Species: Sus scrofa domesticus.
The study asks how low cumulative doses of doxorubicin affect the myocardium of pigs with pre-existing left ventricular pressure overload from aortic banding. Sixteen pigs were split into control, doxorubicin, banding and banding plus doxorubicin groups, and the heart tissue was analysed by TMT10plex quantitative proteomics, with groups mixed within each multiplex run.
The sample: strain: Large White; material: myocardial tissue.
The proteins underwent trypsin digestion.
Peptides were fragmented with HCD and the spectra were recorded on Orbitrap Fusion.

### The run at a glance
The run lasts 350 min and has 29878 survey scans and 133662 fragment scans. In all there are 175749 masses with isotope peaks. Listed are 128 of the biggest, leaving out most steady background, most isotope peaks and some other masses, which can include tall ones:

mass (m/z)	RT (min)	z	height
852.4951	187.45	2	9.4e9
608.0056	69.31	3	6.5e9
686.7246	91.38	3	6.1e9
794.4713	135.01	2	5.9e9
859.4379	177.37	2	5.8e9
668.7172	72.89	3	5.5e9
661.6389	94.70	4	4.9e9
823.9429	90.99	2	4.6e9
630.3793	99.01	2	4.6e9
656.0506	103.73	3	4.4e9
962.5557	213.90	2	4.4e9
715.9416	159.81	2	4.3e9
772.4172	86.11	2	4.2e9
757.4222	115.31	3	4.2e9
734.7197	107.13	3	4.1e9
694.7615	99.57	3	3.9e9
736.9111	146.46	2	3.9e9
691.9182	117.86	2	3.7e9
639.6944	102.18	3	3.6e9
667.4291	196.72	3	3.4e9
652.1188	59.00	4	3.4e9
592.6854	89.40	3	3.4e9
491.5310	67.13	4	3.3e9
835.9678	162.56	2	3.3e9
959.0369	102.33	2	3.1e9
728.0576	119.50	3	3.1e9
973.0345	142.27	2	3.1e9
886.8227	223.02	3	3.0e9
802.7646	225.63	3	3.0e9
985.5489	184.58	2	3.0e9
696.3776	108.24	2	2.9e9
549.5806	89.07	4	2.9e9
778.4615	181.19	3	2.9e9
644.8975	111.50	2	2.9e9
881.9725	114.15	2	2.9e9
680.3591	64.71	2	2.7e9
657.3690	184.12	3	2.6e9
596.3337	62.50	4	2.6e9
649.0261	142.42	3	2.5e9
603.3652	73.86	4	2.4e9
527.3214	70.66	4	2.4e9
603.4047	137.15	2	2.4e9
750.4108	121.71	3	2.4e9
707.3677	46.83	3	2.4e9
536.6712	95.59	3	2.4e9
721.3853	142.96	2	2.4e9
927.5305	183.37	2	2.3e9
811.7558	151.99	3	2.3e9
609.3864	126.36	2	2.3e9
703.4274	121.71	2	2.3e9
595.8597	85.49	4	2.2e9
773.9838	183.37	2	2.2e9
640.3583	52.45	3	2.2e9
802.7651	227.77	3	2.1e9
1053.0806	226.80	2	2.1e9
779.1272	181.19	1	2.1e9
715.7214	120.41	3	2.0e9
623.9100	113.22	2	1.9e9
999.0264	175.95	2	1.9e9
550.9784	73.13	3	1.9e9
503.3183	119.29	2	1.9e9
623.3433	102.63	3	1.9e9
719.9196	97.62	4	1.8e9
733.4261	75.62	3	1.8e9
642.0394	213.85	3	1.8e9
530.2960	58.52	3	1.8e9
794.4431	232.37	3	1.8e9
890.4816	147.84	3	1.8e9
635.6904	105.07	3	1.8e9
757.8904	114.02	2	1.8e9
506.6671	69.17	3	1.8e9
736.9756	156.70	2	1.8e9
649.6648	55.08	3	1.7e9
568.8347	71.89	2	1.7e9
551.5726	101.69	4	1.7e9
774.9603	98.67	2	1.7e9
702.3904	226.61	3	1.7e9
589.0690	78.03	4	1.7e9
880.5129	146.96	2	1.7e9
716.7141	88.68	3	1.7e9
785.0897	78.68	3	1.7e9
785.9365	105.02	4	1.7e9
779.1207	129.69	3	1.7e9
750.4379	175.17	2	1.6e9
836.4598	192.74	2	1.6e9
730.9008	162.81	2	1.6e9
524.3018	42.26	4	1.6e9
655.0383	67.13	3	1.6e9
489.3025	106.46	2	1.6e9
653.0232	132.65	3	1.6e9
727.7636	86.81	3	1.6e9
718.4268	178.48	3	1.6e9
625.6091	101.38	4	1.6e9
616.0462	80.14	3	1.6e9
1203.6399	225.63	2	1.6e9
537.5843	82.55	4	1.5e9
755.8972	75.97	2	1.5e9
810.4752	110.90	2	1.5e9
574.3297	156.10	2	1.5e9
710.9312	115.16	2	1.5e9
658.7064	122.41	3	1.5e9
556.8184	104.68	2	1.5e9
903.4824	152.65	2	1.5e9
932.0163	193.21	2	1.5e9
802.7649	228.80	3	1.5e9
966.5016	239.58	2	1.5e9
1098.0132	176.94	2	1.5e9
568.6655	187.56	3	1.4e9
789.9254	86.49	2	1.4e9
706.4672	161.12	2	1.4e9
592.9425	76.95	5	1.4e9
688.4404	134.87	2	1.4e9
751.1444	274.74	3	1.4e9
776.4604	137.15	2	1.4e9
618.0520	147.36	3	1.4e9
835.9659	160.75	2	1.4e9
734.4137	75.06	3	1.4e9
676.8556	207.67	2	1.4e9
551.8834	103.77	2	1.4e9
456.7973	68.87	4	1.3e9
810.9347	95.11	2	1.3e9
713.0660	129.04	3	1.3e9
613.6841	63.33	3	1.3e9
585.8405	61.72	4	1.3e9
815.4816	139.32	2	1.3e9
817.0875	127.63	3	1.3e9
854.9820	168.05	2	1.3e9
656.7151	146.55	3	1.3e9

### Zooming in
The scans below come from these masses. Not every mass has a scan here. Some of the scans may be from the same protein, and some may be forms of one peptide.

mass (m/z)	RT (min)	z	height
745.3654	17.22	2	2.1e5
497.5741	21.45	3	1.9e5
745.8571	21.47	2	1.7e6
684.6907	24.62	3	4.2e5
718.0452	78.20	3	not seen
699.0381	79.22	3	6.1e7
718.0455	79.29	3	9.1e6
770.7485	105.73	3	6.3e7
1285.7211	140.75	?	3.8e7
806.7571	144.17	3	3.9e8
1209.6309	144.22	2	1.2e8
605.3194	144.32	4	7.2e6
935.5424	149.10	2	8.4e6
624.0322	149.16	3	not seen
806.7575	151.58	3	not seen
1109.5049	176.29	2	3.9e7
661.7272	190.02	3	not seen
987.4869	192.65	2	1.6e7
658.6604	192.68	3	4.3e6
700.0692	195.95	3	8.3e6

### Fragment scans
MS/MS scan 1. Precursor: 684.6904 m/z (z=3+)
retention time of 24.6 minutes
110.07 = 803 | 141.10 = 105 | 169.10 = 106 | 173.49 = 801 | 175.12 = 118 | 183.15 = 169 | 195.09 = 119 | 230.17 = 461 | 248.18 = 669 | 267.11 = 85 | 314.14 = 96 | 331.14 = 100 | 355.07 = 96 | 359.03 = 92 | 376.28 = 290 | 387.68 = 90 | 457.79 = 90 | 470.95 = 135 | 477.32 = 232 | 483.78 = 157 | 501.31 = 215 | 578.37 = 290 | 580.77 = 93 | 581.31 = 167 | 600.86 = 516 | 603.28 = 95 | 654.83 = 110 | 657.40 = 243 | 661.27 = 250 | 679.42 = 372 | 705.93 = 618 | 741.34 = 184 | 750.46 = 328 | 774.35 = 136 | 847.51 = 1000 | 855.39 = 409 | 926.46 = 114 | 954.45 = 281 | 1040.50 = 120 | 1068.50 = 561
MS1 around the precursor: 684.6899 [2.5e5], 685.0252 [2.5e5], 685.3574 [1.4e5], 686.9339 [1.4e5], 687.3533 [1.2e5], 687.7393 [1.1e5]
Peak labels: 110.07 -> immonium H, 141.10 -> int(PA-CO), 169.10 -> int(PA), 230.17 -> cleaved tag, 376.28 -> y(1), 477.32 -> y(2), 483.78 -> y(7)-H2O²⁺, 578.37 -> y(3), 581.31 -> b(3), 603.28 -> b(8)²⁺, 679.42 -> y(4), 741.34 -> b(4), 750.46 -> y(5), 847.51 -> y(6), 855.39 -> b(5), 926.46 -> a(6), 954.45 -> b(6), 1040.50 -> a(7), 1068.50 -> b(7)
Top hit: [TMT6plex]-SYTC[Carbamidomethyl]NVNHPATTTK[TMT6plex] (near certain)

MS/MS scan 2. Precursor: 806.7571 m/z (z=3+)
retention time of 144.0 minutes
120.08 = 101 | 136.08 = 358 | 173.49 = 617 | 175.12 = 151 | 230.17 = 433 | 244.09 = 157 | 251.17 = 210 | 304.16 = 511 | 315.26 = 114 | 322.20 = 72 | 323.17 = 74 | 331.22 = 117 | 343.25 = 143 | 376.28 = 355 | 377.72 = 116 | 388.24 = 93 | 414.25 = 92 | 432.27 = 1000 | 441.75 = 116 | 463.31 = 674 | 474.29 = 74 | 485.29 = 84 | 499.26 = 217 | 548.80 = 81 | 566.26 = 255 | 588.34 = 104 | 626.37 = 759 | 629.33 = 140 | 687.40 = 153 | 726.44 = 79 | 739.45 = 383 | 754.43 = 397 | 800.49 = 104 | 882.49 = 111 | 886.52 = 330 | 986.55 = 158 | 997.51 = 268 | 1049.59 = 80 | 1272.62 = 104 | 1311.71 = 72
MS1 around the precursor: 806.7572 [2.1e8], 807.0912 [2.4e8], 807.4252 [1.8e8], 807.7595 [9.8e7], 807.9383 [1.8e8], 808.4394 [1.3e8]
Peak labels: 120.08 -> immonium F, 136.08 -> immonium Y, 230.17 -> cleaved tag, 244.09 -> int(QD), 323.17 -> int(PPQ), 331.22 -> b(1), 376.28 -> y(1), 414.25 -> b(2)-H2O, 432.27 -> b(2), 463.31 -> y(2), 566.26 -> int(PPQQD), 626.37 -> b(4), 726.44 -> a(5), 739.45 -> y(4), 754.43 -> b(5), 882.49 -> b(6), 886.52 -> y(5), 997.51 -> b(7), 1049.59 -> y(6)
Top hit: [TMT6plex]-TTPPQQDVDGTYFLYSK[TMT6plex] (near certain)

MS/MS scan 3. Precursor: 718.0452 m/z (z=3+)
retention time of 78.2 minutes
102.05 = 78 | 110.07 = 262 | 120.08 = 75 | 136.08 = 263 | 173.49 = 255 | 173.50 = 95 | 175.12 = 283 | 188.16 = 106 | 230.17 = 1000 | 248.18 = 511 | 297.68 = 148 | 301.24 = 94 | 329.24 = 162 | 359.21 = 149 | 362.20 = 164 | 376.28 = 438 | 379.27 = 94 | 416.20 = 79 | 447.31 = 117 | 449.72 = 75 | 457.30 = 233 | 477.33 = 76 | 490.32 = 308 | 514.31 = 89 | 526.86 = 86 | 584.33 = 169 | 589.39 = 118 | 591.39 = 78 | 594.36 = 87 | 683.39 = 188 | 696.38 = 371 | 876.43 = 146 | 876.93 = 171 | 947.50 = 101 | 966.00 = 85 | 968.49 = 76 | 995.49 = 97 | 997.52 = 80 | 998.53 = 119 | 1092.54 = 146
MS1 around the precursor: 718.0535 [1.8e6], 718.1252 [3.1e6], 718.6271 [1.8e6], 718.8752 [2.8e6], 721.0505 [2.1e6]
Peak labels: 102.05 -> immonium E, 110.07 -> immonium H, 136.08 -> immonium Y, 175.12 -> y(1), 230.17 -> cleaved tag, 359.21 -> b(1), 449.72 -> y(7)²⁺, 584.33 -> b(3), 683.39 -> b(4), 947.50 -> b(6), 995.49 -> y(8), 1092.54 -> y(9)
Top hit: [TMT6plex]-EPQVYTLPPH[Carbamidomethyl]AEELSR (toss-up)

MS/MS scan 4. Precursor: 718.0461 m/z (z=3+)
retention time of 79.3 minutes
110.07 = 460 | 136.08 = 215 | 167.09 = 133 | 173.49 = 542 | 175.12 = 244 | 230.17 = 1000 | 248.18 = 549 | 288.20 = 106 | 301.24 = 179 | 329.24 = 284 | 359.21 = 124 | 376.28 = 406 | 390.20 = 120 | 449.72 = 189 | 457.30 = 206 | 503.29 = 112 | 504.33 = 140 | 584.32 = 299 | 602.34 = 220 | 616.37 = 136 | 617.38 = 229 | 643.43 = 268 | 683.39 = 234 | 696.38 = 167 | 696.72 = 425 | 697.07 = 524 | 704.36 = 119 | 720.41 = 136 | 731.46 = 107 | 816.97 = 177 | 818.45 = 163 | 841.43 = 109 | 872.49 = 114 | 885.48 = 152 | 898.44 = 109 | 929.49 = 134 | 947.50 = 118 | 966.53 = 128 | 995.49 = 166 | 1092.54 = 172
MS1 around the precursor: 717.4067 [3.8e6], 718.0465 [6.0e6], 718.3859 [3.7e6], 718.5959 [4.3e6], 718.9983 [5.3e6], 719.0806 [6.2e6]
Peak labels: 110.07 -> immonium H, 136.08 -> immonium Y, 175.12 -> y(1), 230.17 -> cleaved tag, 359.21 -> b(1), 449.72 -> y(7)²⁺, 584.32 -> b(3), 683.39 -> b(4), 704.36 -> y(6), 898.44 -> y(7), 929.49 -> b(6)-H2O, 947.50 -> b(6), 995.49 -> y(8), 1092.54 -> y(9)
Top hit: [TMT6plex]-EPQVYTLPPH[Carbamidomethyl]AEELSR (likely)

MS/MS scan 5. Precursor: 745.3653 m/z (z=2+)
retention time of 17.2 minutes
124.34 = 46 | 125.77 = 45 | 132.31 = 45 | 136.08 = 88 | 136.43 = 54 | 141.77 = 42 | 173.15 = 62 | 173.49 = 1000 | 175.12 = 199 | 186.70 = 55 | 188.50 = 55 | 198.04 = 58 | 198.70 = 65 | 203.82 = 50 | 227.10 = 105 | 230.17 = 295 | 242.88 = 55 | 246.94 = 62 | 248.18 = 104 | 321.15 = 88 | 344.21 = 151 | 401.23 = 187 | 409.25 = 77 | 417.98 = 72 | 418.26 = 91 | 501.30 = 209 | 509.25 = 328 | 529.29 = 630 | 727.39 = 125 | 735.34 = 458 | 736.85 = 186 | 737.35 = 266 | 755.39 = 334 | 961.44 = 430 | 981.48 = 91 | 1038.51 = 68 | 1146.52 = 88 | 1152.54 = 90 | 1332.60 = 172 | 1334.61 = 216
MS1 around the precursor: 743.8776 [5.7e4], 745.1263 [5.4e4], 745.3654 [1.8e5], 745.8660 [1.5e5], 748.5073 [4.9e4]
Peak labels: 136.08 -> immonium Y, 175.12 -> y(1), 227.10 -> int(PE), 230.17 -> cleaved tag, 321.15 -> y(2)-NH3, 344.21 -> b(1), 401.23 -> b(2), 501.30 -> a(3), 509.25 -> y(4), 529.29 -> b(3), 727.39 -> a(5), 735.34 -> y(6), 736.85 -> precursor-NH3²⁺, 737.35 -> precursor-NH3²⁺ M+1, 755.39 -> b(5), 961.44 -> y(8), 981.48 -> b(7), 1038.51 -> b(8), 1146.52 -> y(10), 1152.54 -> b(9)
Top hit: [TMT6plex]-NGQPEPEGNYR (near certain)

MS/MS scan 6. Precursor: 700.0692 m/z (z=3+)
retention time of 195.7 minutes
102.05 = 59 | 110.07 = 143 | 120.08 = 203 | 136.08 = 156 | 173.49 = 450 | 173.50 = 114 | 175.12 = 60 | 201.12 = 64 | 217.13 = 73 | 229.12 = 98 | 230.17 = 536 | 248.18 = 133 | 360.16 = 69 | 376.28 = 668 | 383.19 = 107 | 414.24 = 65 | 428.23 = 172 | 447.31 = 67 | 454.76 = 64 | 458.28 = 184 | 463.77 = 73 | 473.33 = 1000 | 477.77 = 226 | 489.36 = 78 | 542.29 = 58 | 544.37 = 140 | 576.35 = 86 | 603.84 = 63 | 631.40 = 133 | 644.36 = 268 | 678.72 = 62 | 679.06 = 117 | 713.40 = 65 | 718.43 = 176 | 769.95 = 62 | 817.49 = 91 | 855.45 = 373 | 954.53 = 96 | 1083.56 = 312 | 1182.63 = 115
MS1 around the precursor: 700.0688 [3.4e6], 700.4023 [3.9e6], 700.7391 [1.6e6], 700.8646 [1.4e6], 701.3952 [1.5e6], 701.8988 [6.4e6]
Peak labels: 102.05 -> immonium E, 201.12 -> int(VE-CO), 229.12 -> int(VE), 230.17 -> cleaved tag, 376.28 -> y(1), 383.19 -> int(PGVE), 458.28 -> b(2), 473.33 -> y(2), 544.37 -> y(3), 631.40 -> y(4), 644.36 -> b(3), 718.43 -> y(5), 817.49 -> y(6), 855.45 -> b(6), 954.53 -> b(7), 1083.56 -> b(8), 1182.63 -> b(9)
Top hit: [TMT6plex]-DLWGPGVEVVVSSAPK[TMT6plex] (near certain)

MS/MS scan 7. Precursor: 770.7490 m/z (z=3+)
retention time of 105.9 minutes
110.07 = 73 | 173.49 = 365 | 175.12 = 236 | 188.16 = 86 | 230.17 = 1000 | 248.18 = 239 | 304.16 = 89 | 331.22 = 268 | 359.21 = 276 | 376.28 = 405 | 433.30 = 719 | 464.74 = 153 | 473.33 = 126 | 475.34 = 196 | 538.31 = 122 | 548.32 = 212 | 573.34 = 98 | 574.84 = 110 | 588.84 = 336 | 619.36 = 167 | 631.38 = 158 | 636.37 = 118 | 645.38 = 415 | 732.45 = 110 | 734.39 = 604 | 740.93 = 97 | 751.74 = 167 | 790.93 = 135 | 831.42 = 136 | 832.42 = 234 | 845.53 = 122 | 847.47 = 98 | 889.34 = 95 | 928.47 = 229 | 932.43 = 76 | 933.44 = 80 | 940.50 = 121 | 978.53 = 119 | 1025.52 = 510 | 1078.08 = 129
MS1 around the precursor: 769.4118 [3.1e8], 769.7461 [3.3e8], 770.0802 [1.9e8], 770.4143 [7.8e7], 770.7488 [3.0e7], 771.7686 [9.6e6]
Peak labels: 110.07 -> immonium H, 230.17 -> cleaved tag, 376.28 -> y(1), 831.42 -> b(7), 847.47 -> y(13)²⁺, 928.47 -> b(8), 978.53 -> y(15)²⁺, 1025.52 -> b(9)
Top hit: EPQVYTLPPHAEELSRSK[TMT6plex] (toss-up)

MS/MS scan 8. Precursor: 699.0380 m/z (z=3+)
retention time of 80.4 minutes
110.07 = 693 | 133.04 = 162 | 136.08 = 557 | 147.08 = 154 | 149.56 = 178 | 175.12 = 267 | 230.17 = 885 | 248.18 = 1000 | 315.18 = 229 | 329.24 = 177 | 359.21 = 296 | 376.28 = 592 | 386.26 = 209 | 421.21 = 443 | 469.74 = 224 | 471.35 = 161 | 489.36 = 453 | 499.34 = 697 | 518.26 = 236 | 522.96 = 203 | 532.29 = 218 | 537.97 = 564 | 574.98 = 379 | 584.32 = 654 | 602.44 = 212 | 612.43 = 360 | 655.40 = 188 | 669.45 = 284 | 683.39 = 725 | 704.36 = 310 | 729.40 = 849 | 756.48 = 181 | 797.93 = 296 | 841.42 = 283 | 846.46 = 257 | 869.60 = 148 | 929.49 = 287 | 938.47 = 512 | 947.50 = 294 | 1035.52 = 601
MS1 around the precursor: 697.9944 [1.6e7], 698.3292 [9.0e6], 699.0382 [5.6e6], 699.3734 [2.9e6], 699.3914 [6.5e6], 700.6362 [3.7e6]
Peak labels: 110.07 -> immonium H, 136.08 -> immonium Y, 175.12 -> y(1), 230.17 -> cleaved tag, 359.21 -> b(1), 421.21 -> y(7)²⁺, 469.74 -> y(8)²⁺, 518.26 -> y(9)²⁺, 584.32 -> b(3), 655.40 -> a(4), 683.39 -> b(4), 704.36 -> y(6), 841.42 -> y(7), 846.46 -> b(5), 929.49 -> b(6)-H2O, 938.47 -> y(8), 947.50 -> b(6), 1035.52 -> y(9)
Top hit: [TMT6plex]-EPQVYTLPPHAEELSR (near certain)
Further peaks fit a co-eluting peptide: [TMT6plex]-VGLIGSC[Carbamidomethyl]TNSSYEDM[Oxidation]GR (3+), giving 386.26 -> b(2), 499.34 -> b(3), 612.43 -> b(4), 669.45 -> b(5), 756.48 -> b(6)

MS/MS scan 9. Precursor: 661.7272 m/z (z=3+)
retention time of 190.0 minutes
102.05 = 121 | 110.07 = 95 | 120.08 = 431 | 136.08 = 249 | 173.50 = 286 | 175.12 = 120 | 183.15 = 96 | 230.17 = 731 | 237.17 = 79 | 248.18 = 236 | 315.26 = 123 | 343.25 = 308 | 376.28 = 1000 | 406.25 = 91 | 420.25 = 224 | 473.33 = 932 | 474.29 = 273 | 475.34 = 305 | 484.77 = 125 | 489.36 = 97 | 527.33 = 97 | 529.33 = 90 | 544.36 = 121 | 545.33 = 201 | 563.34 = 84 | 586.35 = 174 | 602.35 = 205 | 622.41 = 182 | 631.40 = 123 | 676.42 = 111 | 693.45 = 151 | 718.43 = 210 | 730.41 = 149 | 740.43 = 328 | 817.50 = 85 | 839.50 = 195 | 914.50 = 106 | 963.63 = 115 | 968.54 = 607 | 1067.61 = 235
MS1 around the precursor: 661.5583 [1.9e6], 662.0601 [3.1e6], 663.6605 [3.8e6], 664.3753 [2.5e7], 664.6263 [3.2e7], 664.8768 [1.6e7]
Relative to scan 6, the neutral mass is about 115.03 Da lighter. Shared peaks include that scan's y(1), y(2), y(3), y(4), y(5) and y(6). Shifted by that mass: scan 6's b(2) to 343.25 (b(1) here), b(3) to 529.33 (b(2) here), b(6) to 740.43 (b(5) here), b(7) to 839.50 (b(6) here), b(8) to 968.54 (b(7) here).
Peak labels: 102.05 -> immonium E, 230.17 -> cleaved tag, 237.17 -> y(2)²⁺, 315.26 -> a(1), 343.25 -> b(1), 376.28 -> y(1), 473.33 -> y(2), 529.33 -> b(2), 544.36 -> y(3), 586.35 -> b(3), 631.40 -> y(4), 718.43 -> y(5), 740.43 -> b(5), 817.50 -> y(6), 839.50 -> b(6), 968.54 -> b(7), 1067.61 -> b(8)
Top hit: [TMT6plex]-LWGPGVEVVVSSAPK[TMT6plex] (near certain)

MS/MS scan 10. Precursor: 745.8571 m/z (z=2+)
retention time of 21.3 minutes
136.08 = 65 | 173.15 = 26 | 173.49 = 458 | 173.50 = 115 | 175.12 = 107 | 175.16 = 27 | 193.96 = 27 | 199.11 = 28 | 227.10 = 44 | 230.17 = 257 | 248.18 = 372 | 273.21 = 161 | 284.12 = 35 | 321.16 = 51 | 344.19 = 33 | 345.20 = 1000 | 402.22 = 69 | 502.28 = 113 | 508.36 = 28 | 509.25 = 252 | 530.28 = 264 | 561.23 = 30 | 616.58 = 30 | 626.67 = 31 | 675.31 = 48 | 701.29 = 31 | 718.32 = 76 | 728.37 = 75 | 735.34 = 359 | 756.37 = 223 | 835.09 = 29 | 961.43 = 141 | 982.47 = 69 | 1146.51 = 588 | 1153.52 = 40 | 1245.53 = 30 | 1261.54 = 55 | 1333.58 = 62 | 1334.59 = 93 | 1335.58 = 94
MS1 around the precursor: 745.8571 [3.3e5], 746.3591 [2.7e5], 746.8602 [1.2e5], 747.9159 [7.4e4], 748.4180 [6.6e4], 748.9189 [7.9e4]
Compared with scan 5, this peptide measures about 0.98 Da heavier. The peaks in common include that scan's y(1), y(4), y(6), y(8) and y(10). Moved by the same mass: that scan's b(1) to 345.20, b(2) to 402.22, b(3) to 530.28, b(5) to 756.37, b(7) to 982.47.
Peak labels: 136.08 -> immonium Y, 175.12 -> y(1), 199.11 -> int(PE-CO), 227.10 -> int(PE), 230.17 -> cleaved tag, 284.12 -> int(PEG), 321.16 -> y(2)-NH3, 345.20 -> b(1), 402.22 -> b(2), 502.28 -> a(3), 509.25 -> y(4), 530.28 -> b(3), 561.23 -> int(PEGNY), 718.32 -> y(6)-NH3, 728.37 -> a(5), 735.34 -> y(6), 756.37 -> b(5), 961.43 -> y(8), 982.47 -> b(7), 1146.51 -> y(10), 1153.52 -> b(9)
Top hit: [TMT6plex]-N[Deamidated]GQPEPEGNYR (near certain)

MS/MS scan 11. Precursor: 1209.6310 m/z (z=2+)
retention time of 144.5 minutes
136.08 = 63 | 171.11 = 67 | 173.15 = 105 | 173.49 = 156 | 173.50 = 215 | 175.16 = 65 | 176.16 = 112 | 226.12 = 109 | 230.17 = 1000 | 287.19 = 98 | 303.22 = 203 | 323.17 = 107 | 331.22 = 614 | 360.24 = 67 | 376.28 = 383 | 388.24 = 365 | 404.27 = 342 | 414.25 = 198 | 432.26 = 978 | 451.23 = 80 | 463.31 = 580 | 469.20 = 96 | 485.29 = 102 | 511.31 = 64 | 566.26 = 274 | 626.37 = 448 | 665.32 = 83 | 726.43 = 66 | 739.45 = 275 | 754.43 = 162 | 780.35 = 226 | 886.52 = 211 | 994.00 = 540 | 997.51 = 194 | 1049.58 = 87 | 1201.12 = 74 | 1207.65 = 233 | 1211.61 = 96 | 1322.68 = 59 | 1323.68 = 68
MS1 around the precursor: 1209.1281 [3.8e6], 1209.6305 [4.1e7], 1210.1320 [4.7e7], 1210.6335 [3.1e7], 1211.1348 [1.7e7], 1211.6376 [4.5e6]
Same neutral mass as scan 2, at another charge and at about the same time. Shared peaks include scan 2's b(4), b(5), b(7), y(1), y(2), y(4), y(5) and y(6).
Peak labels: 136.08 -> immonium Y, 226.12 -> int(PQ), 230.17 -> cleaved tag, 303.22 -> a(1), 323.17 -> int(PPQ), 331.22 -> b(1), 376.28 -> y(1), 404.27 -> a(2), 414.25 -> b(2)-H2O, 432.26 -> b(2), 451.23 -> int(PPQQ), 463.31 -> y(2), 469.20 -> int(PQQD), 511.31 -> b(3)-H2O, 566.26 -> int(PPQQD), 626.37 -> b(4), 665.32 -> int(PPQQDV), 726.43 -> a(5), 739.45 -> y(4), 754.43 -> b(5), 886.52 -> y(5), 994.00 -> y(15)²⁺, 997.51 -> b(7), 1049.58 -> y(6), 1201.12 -> precursor-NH3²⁺, 1207.65 -> y(8), 1211.61 -> b(9), 1322.68 -> y(9), 1323.68 -> y(9) M+1
Top hit: [TMT6plex]-TTPPQQDVDGTYFLYSK[TMT6plex] (near certain)

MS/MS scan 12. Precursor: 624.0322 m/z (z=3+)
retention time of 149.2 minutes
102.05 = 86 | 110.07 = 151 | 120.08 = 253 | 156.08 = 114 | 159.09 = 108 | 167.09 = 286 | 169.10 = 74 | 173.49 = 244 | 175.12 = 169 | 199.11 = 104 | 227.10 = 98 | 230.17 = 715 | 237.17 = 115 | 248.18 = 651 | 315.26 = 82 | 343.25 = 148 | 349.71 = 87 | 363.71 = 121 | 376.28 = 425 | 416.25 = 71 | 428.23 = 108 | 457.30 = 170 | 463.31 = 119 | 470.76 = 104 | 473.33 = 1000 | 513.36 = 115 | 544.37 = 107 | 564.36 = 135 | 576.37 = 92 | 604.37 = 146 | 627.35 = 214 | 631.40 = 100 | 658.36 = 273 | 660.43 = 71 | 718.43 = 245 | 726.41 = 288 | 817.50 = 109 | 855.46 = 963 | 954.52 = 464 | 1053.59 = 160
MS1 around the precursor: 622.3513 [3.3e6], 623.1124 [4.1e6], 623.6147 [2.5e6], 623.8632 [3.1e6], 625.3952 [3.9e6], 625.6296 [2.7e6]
Compared with scan 9, the neutral mass is about 113.09 Da lighter. The peaks in common include scan 9's y(1), y(2), y(2)²⁺, y(3), y(4), y(5) and y(6). Moved by the same mass: scan 9's b(2) to 416.25 (b(1) here), b(5) to 627.35 (b(4) here), b(6) to 726.41 (b(5) here), b(7) to 855.46 (b(6) here), b(8) to 954.52 (b(7) here).
Peak labels: 102.05 -> immonium E, 159.09 -> immonium W, 169.10 -> int(AP), 230.17 -> cleaved tag, 237.17 -> y(2)²⁺, 376.28 -> y(1), 416.25 -> b(1), 473.33 -> y(2), 544.37 -> y(3), 627.35 -> b(4), 631.40 -> y(4), 718.43 -> y(5), 726.41 -> b(5), 817.50 -> y(6), 855.46 -> b(6), 954.52 -> b(7), 1053.59 -> b(8)
Top hit: [TMT6plex]-WGPGVEVVVSSAPK[TMT6plex] (near certain)

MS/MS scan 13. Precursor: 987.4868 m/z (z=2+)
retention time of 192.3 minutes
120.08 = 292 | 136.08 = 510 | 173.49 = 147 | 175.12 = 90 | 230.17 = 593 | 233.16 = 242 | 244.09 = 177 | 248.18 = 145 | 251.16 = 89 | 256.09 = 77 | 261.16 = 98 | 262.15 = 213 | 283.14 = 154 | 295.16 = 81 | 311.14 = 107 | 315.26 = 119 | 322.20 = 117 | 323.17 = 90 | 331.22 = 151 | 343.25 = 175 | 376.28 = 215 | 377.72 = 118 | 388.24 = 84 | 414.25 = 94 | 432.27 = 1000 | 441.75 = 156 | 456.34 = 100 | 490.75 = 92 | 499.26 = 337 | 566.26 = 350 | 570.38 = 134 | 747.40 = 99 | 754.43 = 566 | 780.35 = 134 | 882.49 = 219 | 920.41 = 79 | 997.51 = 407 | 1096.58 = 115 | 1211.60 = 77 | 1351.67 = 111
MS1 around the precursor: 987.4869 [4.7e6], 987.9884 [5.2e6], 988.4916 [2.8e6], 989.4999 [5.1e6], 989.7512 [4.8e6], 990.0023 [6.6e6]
Against scan 11, this peptide measures about 444.29 Da lighter. The peaks in common include that scan's b(1), b(2), b(5), b(7) and b(9). Moved by the same mass: scan 11's y(4) to 295.16 (y(2) here).
Peak labels: 120.08 -> immonium F, 136.08 -> immonium Y, 230.17 -> cleaved tag, 233.16 -> int(FL-CO), 244.09 -> int(QD), 261.16 -> int(FL), 283.14 -> int(YF-CO), 295.16 -> y(2), 311.14 -> int(YF), 323.17 -> int(PPQ), 331.22 -> b(1), 414.25 -> b(2)-H2O, 432.27 -> b(2), 566.26 -> int(PPQQD), 754.43 -> b(5), 882.49 -> b(6), 997.51 -> b(7), 1096.58 -> b(8), 1211.60 -> b(9), 1351.67 -> b(11)-H2O
Top hit: [TMT6plex]-TTPPQQDVDGTYFLY (near certain)

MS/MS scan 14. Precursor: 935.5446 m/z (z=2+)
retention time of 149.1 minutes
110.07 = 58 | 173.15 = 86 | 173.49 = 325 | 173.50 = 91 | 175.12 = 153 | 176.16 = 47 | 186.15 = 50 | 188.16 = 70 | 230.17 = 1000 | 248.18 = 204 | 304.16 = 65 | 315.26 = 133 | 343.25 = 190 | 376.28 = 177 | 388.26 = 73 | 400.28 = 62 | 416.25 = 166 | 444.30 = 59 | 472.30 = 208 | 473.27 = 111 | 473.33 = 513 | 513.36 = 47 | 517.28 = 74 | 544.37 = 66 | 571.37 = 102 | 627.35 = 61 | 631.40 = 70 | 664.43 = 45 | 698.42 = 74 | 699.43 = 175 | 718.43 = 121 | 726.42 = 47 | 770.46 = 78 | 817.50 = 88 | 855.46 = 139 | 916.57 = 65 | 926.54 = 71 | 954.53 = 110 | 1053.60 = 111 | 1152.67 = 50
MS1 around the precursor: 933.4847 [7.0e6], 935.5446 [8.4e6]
The same neutral mass as scan 12, at another charge and at about the same time. The peaks in common include scan 12's b(7), b(8), y(1), y(2), y(3), y(4), y(5) and y(6).
Peak labels: 230.17 -> cleaved tag, 376.28 -> y(1), 388.26 -> a(1), 416.25 -> b(1), 473.27 -> b(2), 473.33 -> y(2), 544.37 -> y(3), 627.35 -> b(4), 631.40 -> y(4), 698.42 -> a(5), 718.43 -> y(5), 726.42 -> b(5), 817.50 -> y(6), 855.46 -> b(6), 916.57 -> y(7), 926.54 -> precursor-H2O²⁺, 954.53 -> b(7), 1053.60 -> b(8), 1152.67 -> b(9)
Top hit: [TMT6plex]-WGPGVEVVVSSAPK[TMT6plex] (near certain)

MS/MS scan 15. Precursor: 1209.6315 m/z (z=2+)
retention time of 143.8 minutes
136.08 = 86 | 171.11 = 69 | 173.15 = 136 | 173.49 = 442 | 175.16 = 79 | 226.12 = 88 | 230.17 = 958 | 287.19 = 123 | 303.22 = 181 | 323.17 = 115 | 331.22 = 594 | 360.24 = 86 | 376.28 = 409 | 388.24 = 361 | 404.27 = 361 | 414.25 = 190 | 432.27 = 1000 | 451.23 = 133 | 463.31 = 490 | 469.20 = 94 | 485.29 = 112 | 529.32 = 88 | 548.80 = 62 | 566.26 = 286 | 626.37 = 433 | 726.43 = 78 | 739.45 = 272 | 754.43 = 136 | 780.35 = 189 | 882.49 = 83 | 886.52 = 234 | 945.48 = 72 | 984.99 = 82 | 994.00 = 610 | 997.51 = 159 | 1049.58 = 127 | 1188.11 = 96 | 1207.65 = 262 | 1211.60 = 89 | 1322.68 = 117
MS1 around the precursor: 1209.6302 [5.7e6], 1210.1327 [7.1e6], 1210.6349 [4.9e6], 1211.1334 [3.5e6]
The same precursor as scan 11. The peaks in common include scan 11's y(1), y(2), y(4), y(5), y(6), y(8), y(9) and y(15)²⁺.
Peak labels: 136.08 -> immonium Y, 226.12 -> int(PQ), 230.17 -> cleaved tag, 303.22 -> a(1), 323.17 -> int(PPQ), 331.22 -> b(1), 376.28 -> y(1), 404.27 -> a(2), 414.25 -> b(2)-H2O, 432.27 -> b(2), 451.23 -> int(PPQQ), 463.31 -> y(2), 469.20 -> int(PQQD), 529.32 -> b(3), 566.26 -> int(PPQQD), 626.37 -> b(4), 726.43 -> a(5), 739.45 -> y(4), 754.43 -> b(5), 882.49 -> b(6), 886.52 -> y(5), 945.48 -> y(14)²⁺, 984.99 -> y(15)-H2O²⁺, 994.00 -> y(15)²⁺, 997.51 -> b(7), 1049.58 -> y(6), 1207.65 -> y(8), 1211.60 -> b(9), 1322.68 -> y(9)
Top hit: [TMT6plex]-TTPPQQDVDGTYFLYSK[TMT6plex] (near certain)

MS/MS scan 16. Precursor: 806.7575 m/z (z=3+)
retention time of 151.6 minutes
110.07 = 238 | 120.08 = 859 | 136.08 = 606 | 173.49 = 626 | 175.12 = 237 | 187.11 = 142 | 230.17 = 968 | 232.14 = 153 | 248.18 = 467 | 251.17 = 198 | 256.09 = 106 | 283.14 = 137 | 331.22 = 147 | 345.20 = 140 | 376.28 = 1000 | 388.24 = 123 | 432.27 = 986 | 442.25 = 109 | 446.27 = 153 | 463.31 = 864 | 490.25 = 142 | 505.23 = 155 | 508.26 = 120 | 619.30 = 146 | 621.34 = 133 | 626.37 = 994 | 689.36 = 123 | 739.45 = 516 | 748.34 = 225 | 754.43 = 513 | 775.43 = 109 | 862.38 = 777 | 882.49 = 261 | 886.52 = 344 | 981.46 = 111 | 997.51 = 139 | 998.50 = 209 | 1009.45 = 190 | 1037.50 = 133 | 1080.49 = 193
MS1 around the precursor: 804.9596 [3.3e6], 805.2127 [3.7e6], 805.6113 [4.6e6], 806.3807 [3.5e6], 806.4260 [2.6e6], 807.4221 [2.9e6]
The same precursor as scan 2, but 8 min later. The peaks in common include scan 2's b(4), b(5), b(6), b(7), y(1), y(2), y(4) and y(5).
Peak labels: 120.08 -> immonium F, 136.08 -> immonium Y, 230.17 -> cleaved tag, 331.22 -> b(1), 376.28 -> y(1), 432.27 -> b(2), 463.31 -> y(2), 626.37 -> b(4), 739.45 -> y(4), 754.43 -> b(5), 882.49 -> b(6), 886.52 -> y(5), 997.51 -> b(7)
Top hit: [TMT6plex]-TTPPQQDVDGTYFLYSK[TMT6plex] (near certain)

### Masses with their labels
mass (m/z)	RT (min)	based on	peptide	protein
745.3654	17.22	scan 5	[TMT6plex]-NGQPEPEGNYR	IGHG
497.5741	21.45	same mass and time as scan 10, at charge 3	[TMT6plex]-N[Deamidated]GQPEPEGNYR	IGHG
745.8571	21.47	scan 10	[TMT6plex]-N[Deamidated]GQPEPEGNYR	IGHG
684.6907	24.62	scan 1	[TMT6plex]-SYTC[Carbamidomethyl]NVNHPATTTK[TMT6plex]	IGHG
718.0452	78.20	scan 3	[TMT6plex]-EPQVYTLPPH[Carbamidomethyl]AEELSR (uncertain)	IGHG, if the peptide is right
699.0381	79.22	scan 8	[TMT6plex]-EPQVYTLPPHAEELSR	IGHG
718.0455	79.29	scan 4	[TMT6plex]-EPQVYTLPPH[Carbamidomethyl]AEELSR (uncertain)	IGHG, if the peptide is right
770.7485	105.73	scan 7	EPQVYTLPPHAEELSRSK[TMT6plex] (uncertain)	IGHG, if the peptide is right
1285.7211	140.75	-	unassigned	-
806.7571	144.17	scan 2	[TMT6plex]-TTPPQQDVDGTYFLYSK[TMT6plex]	IGHG
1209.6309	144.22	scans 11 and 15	[TMT6plex]-TTPPQQDVDGTYFLYSK[TMT6plex]	IGHG
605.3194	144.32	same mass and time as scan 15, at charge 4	[TMT6plex]-TTPPQQDVDGTYFLYSK[TMT6plex]	IGHG
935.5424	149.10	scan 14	[TMT6plex]-WGPGVEVVVSSAPK[TMT6plex]	IGHG
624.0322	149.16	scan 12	[TMT6plex]-WGPGVEVVVSSAPK[TMT6plex]	IGHG
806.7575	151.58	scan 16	[TMT6plex]-TTPPQQDVDGTYFLYSK[TMT6plex]	IGHG
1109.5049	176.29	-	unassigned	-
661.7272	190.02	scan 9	[TMT6plex]-LWGPGVEVVVSSAPK[TMT6plex]	IGHG
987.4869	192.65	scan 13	[TMT6plex]-TTPPQQDVDGTYFLY	IGHG
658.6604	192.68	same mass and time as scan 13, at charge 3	[TMT6plex]-TTPPQQDVDGTYFLY	IGHG
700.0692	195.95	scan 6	[TMT6plex]-DLWGPGVEVVVSSAPK[TMT6plex]	IGHG

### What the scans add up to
- Scans 1, 2, 5, 6, 8, 9, 10, 11, 12, 13, 14, 15 and 16: 8 peptides of IgG heavy chain (IGHG, L8B0W5). These scans cover residues 130-145, 222-235, 366-381 and 405-432 of its 470 residues. Scans 3, 4 and 7 may belong here too.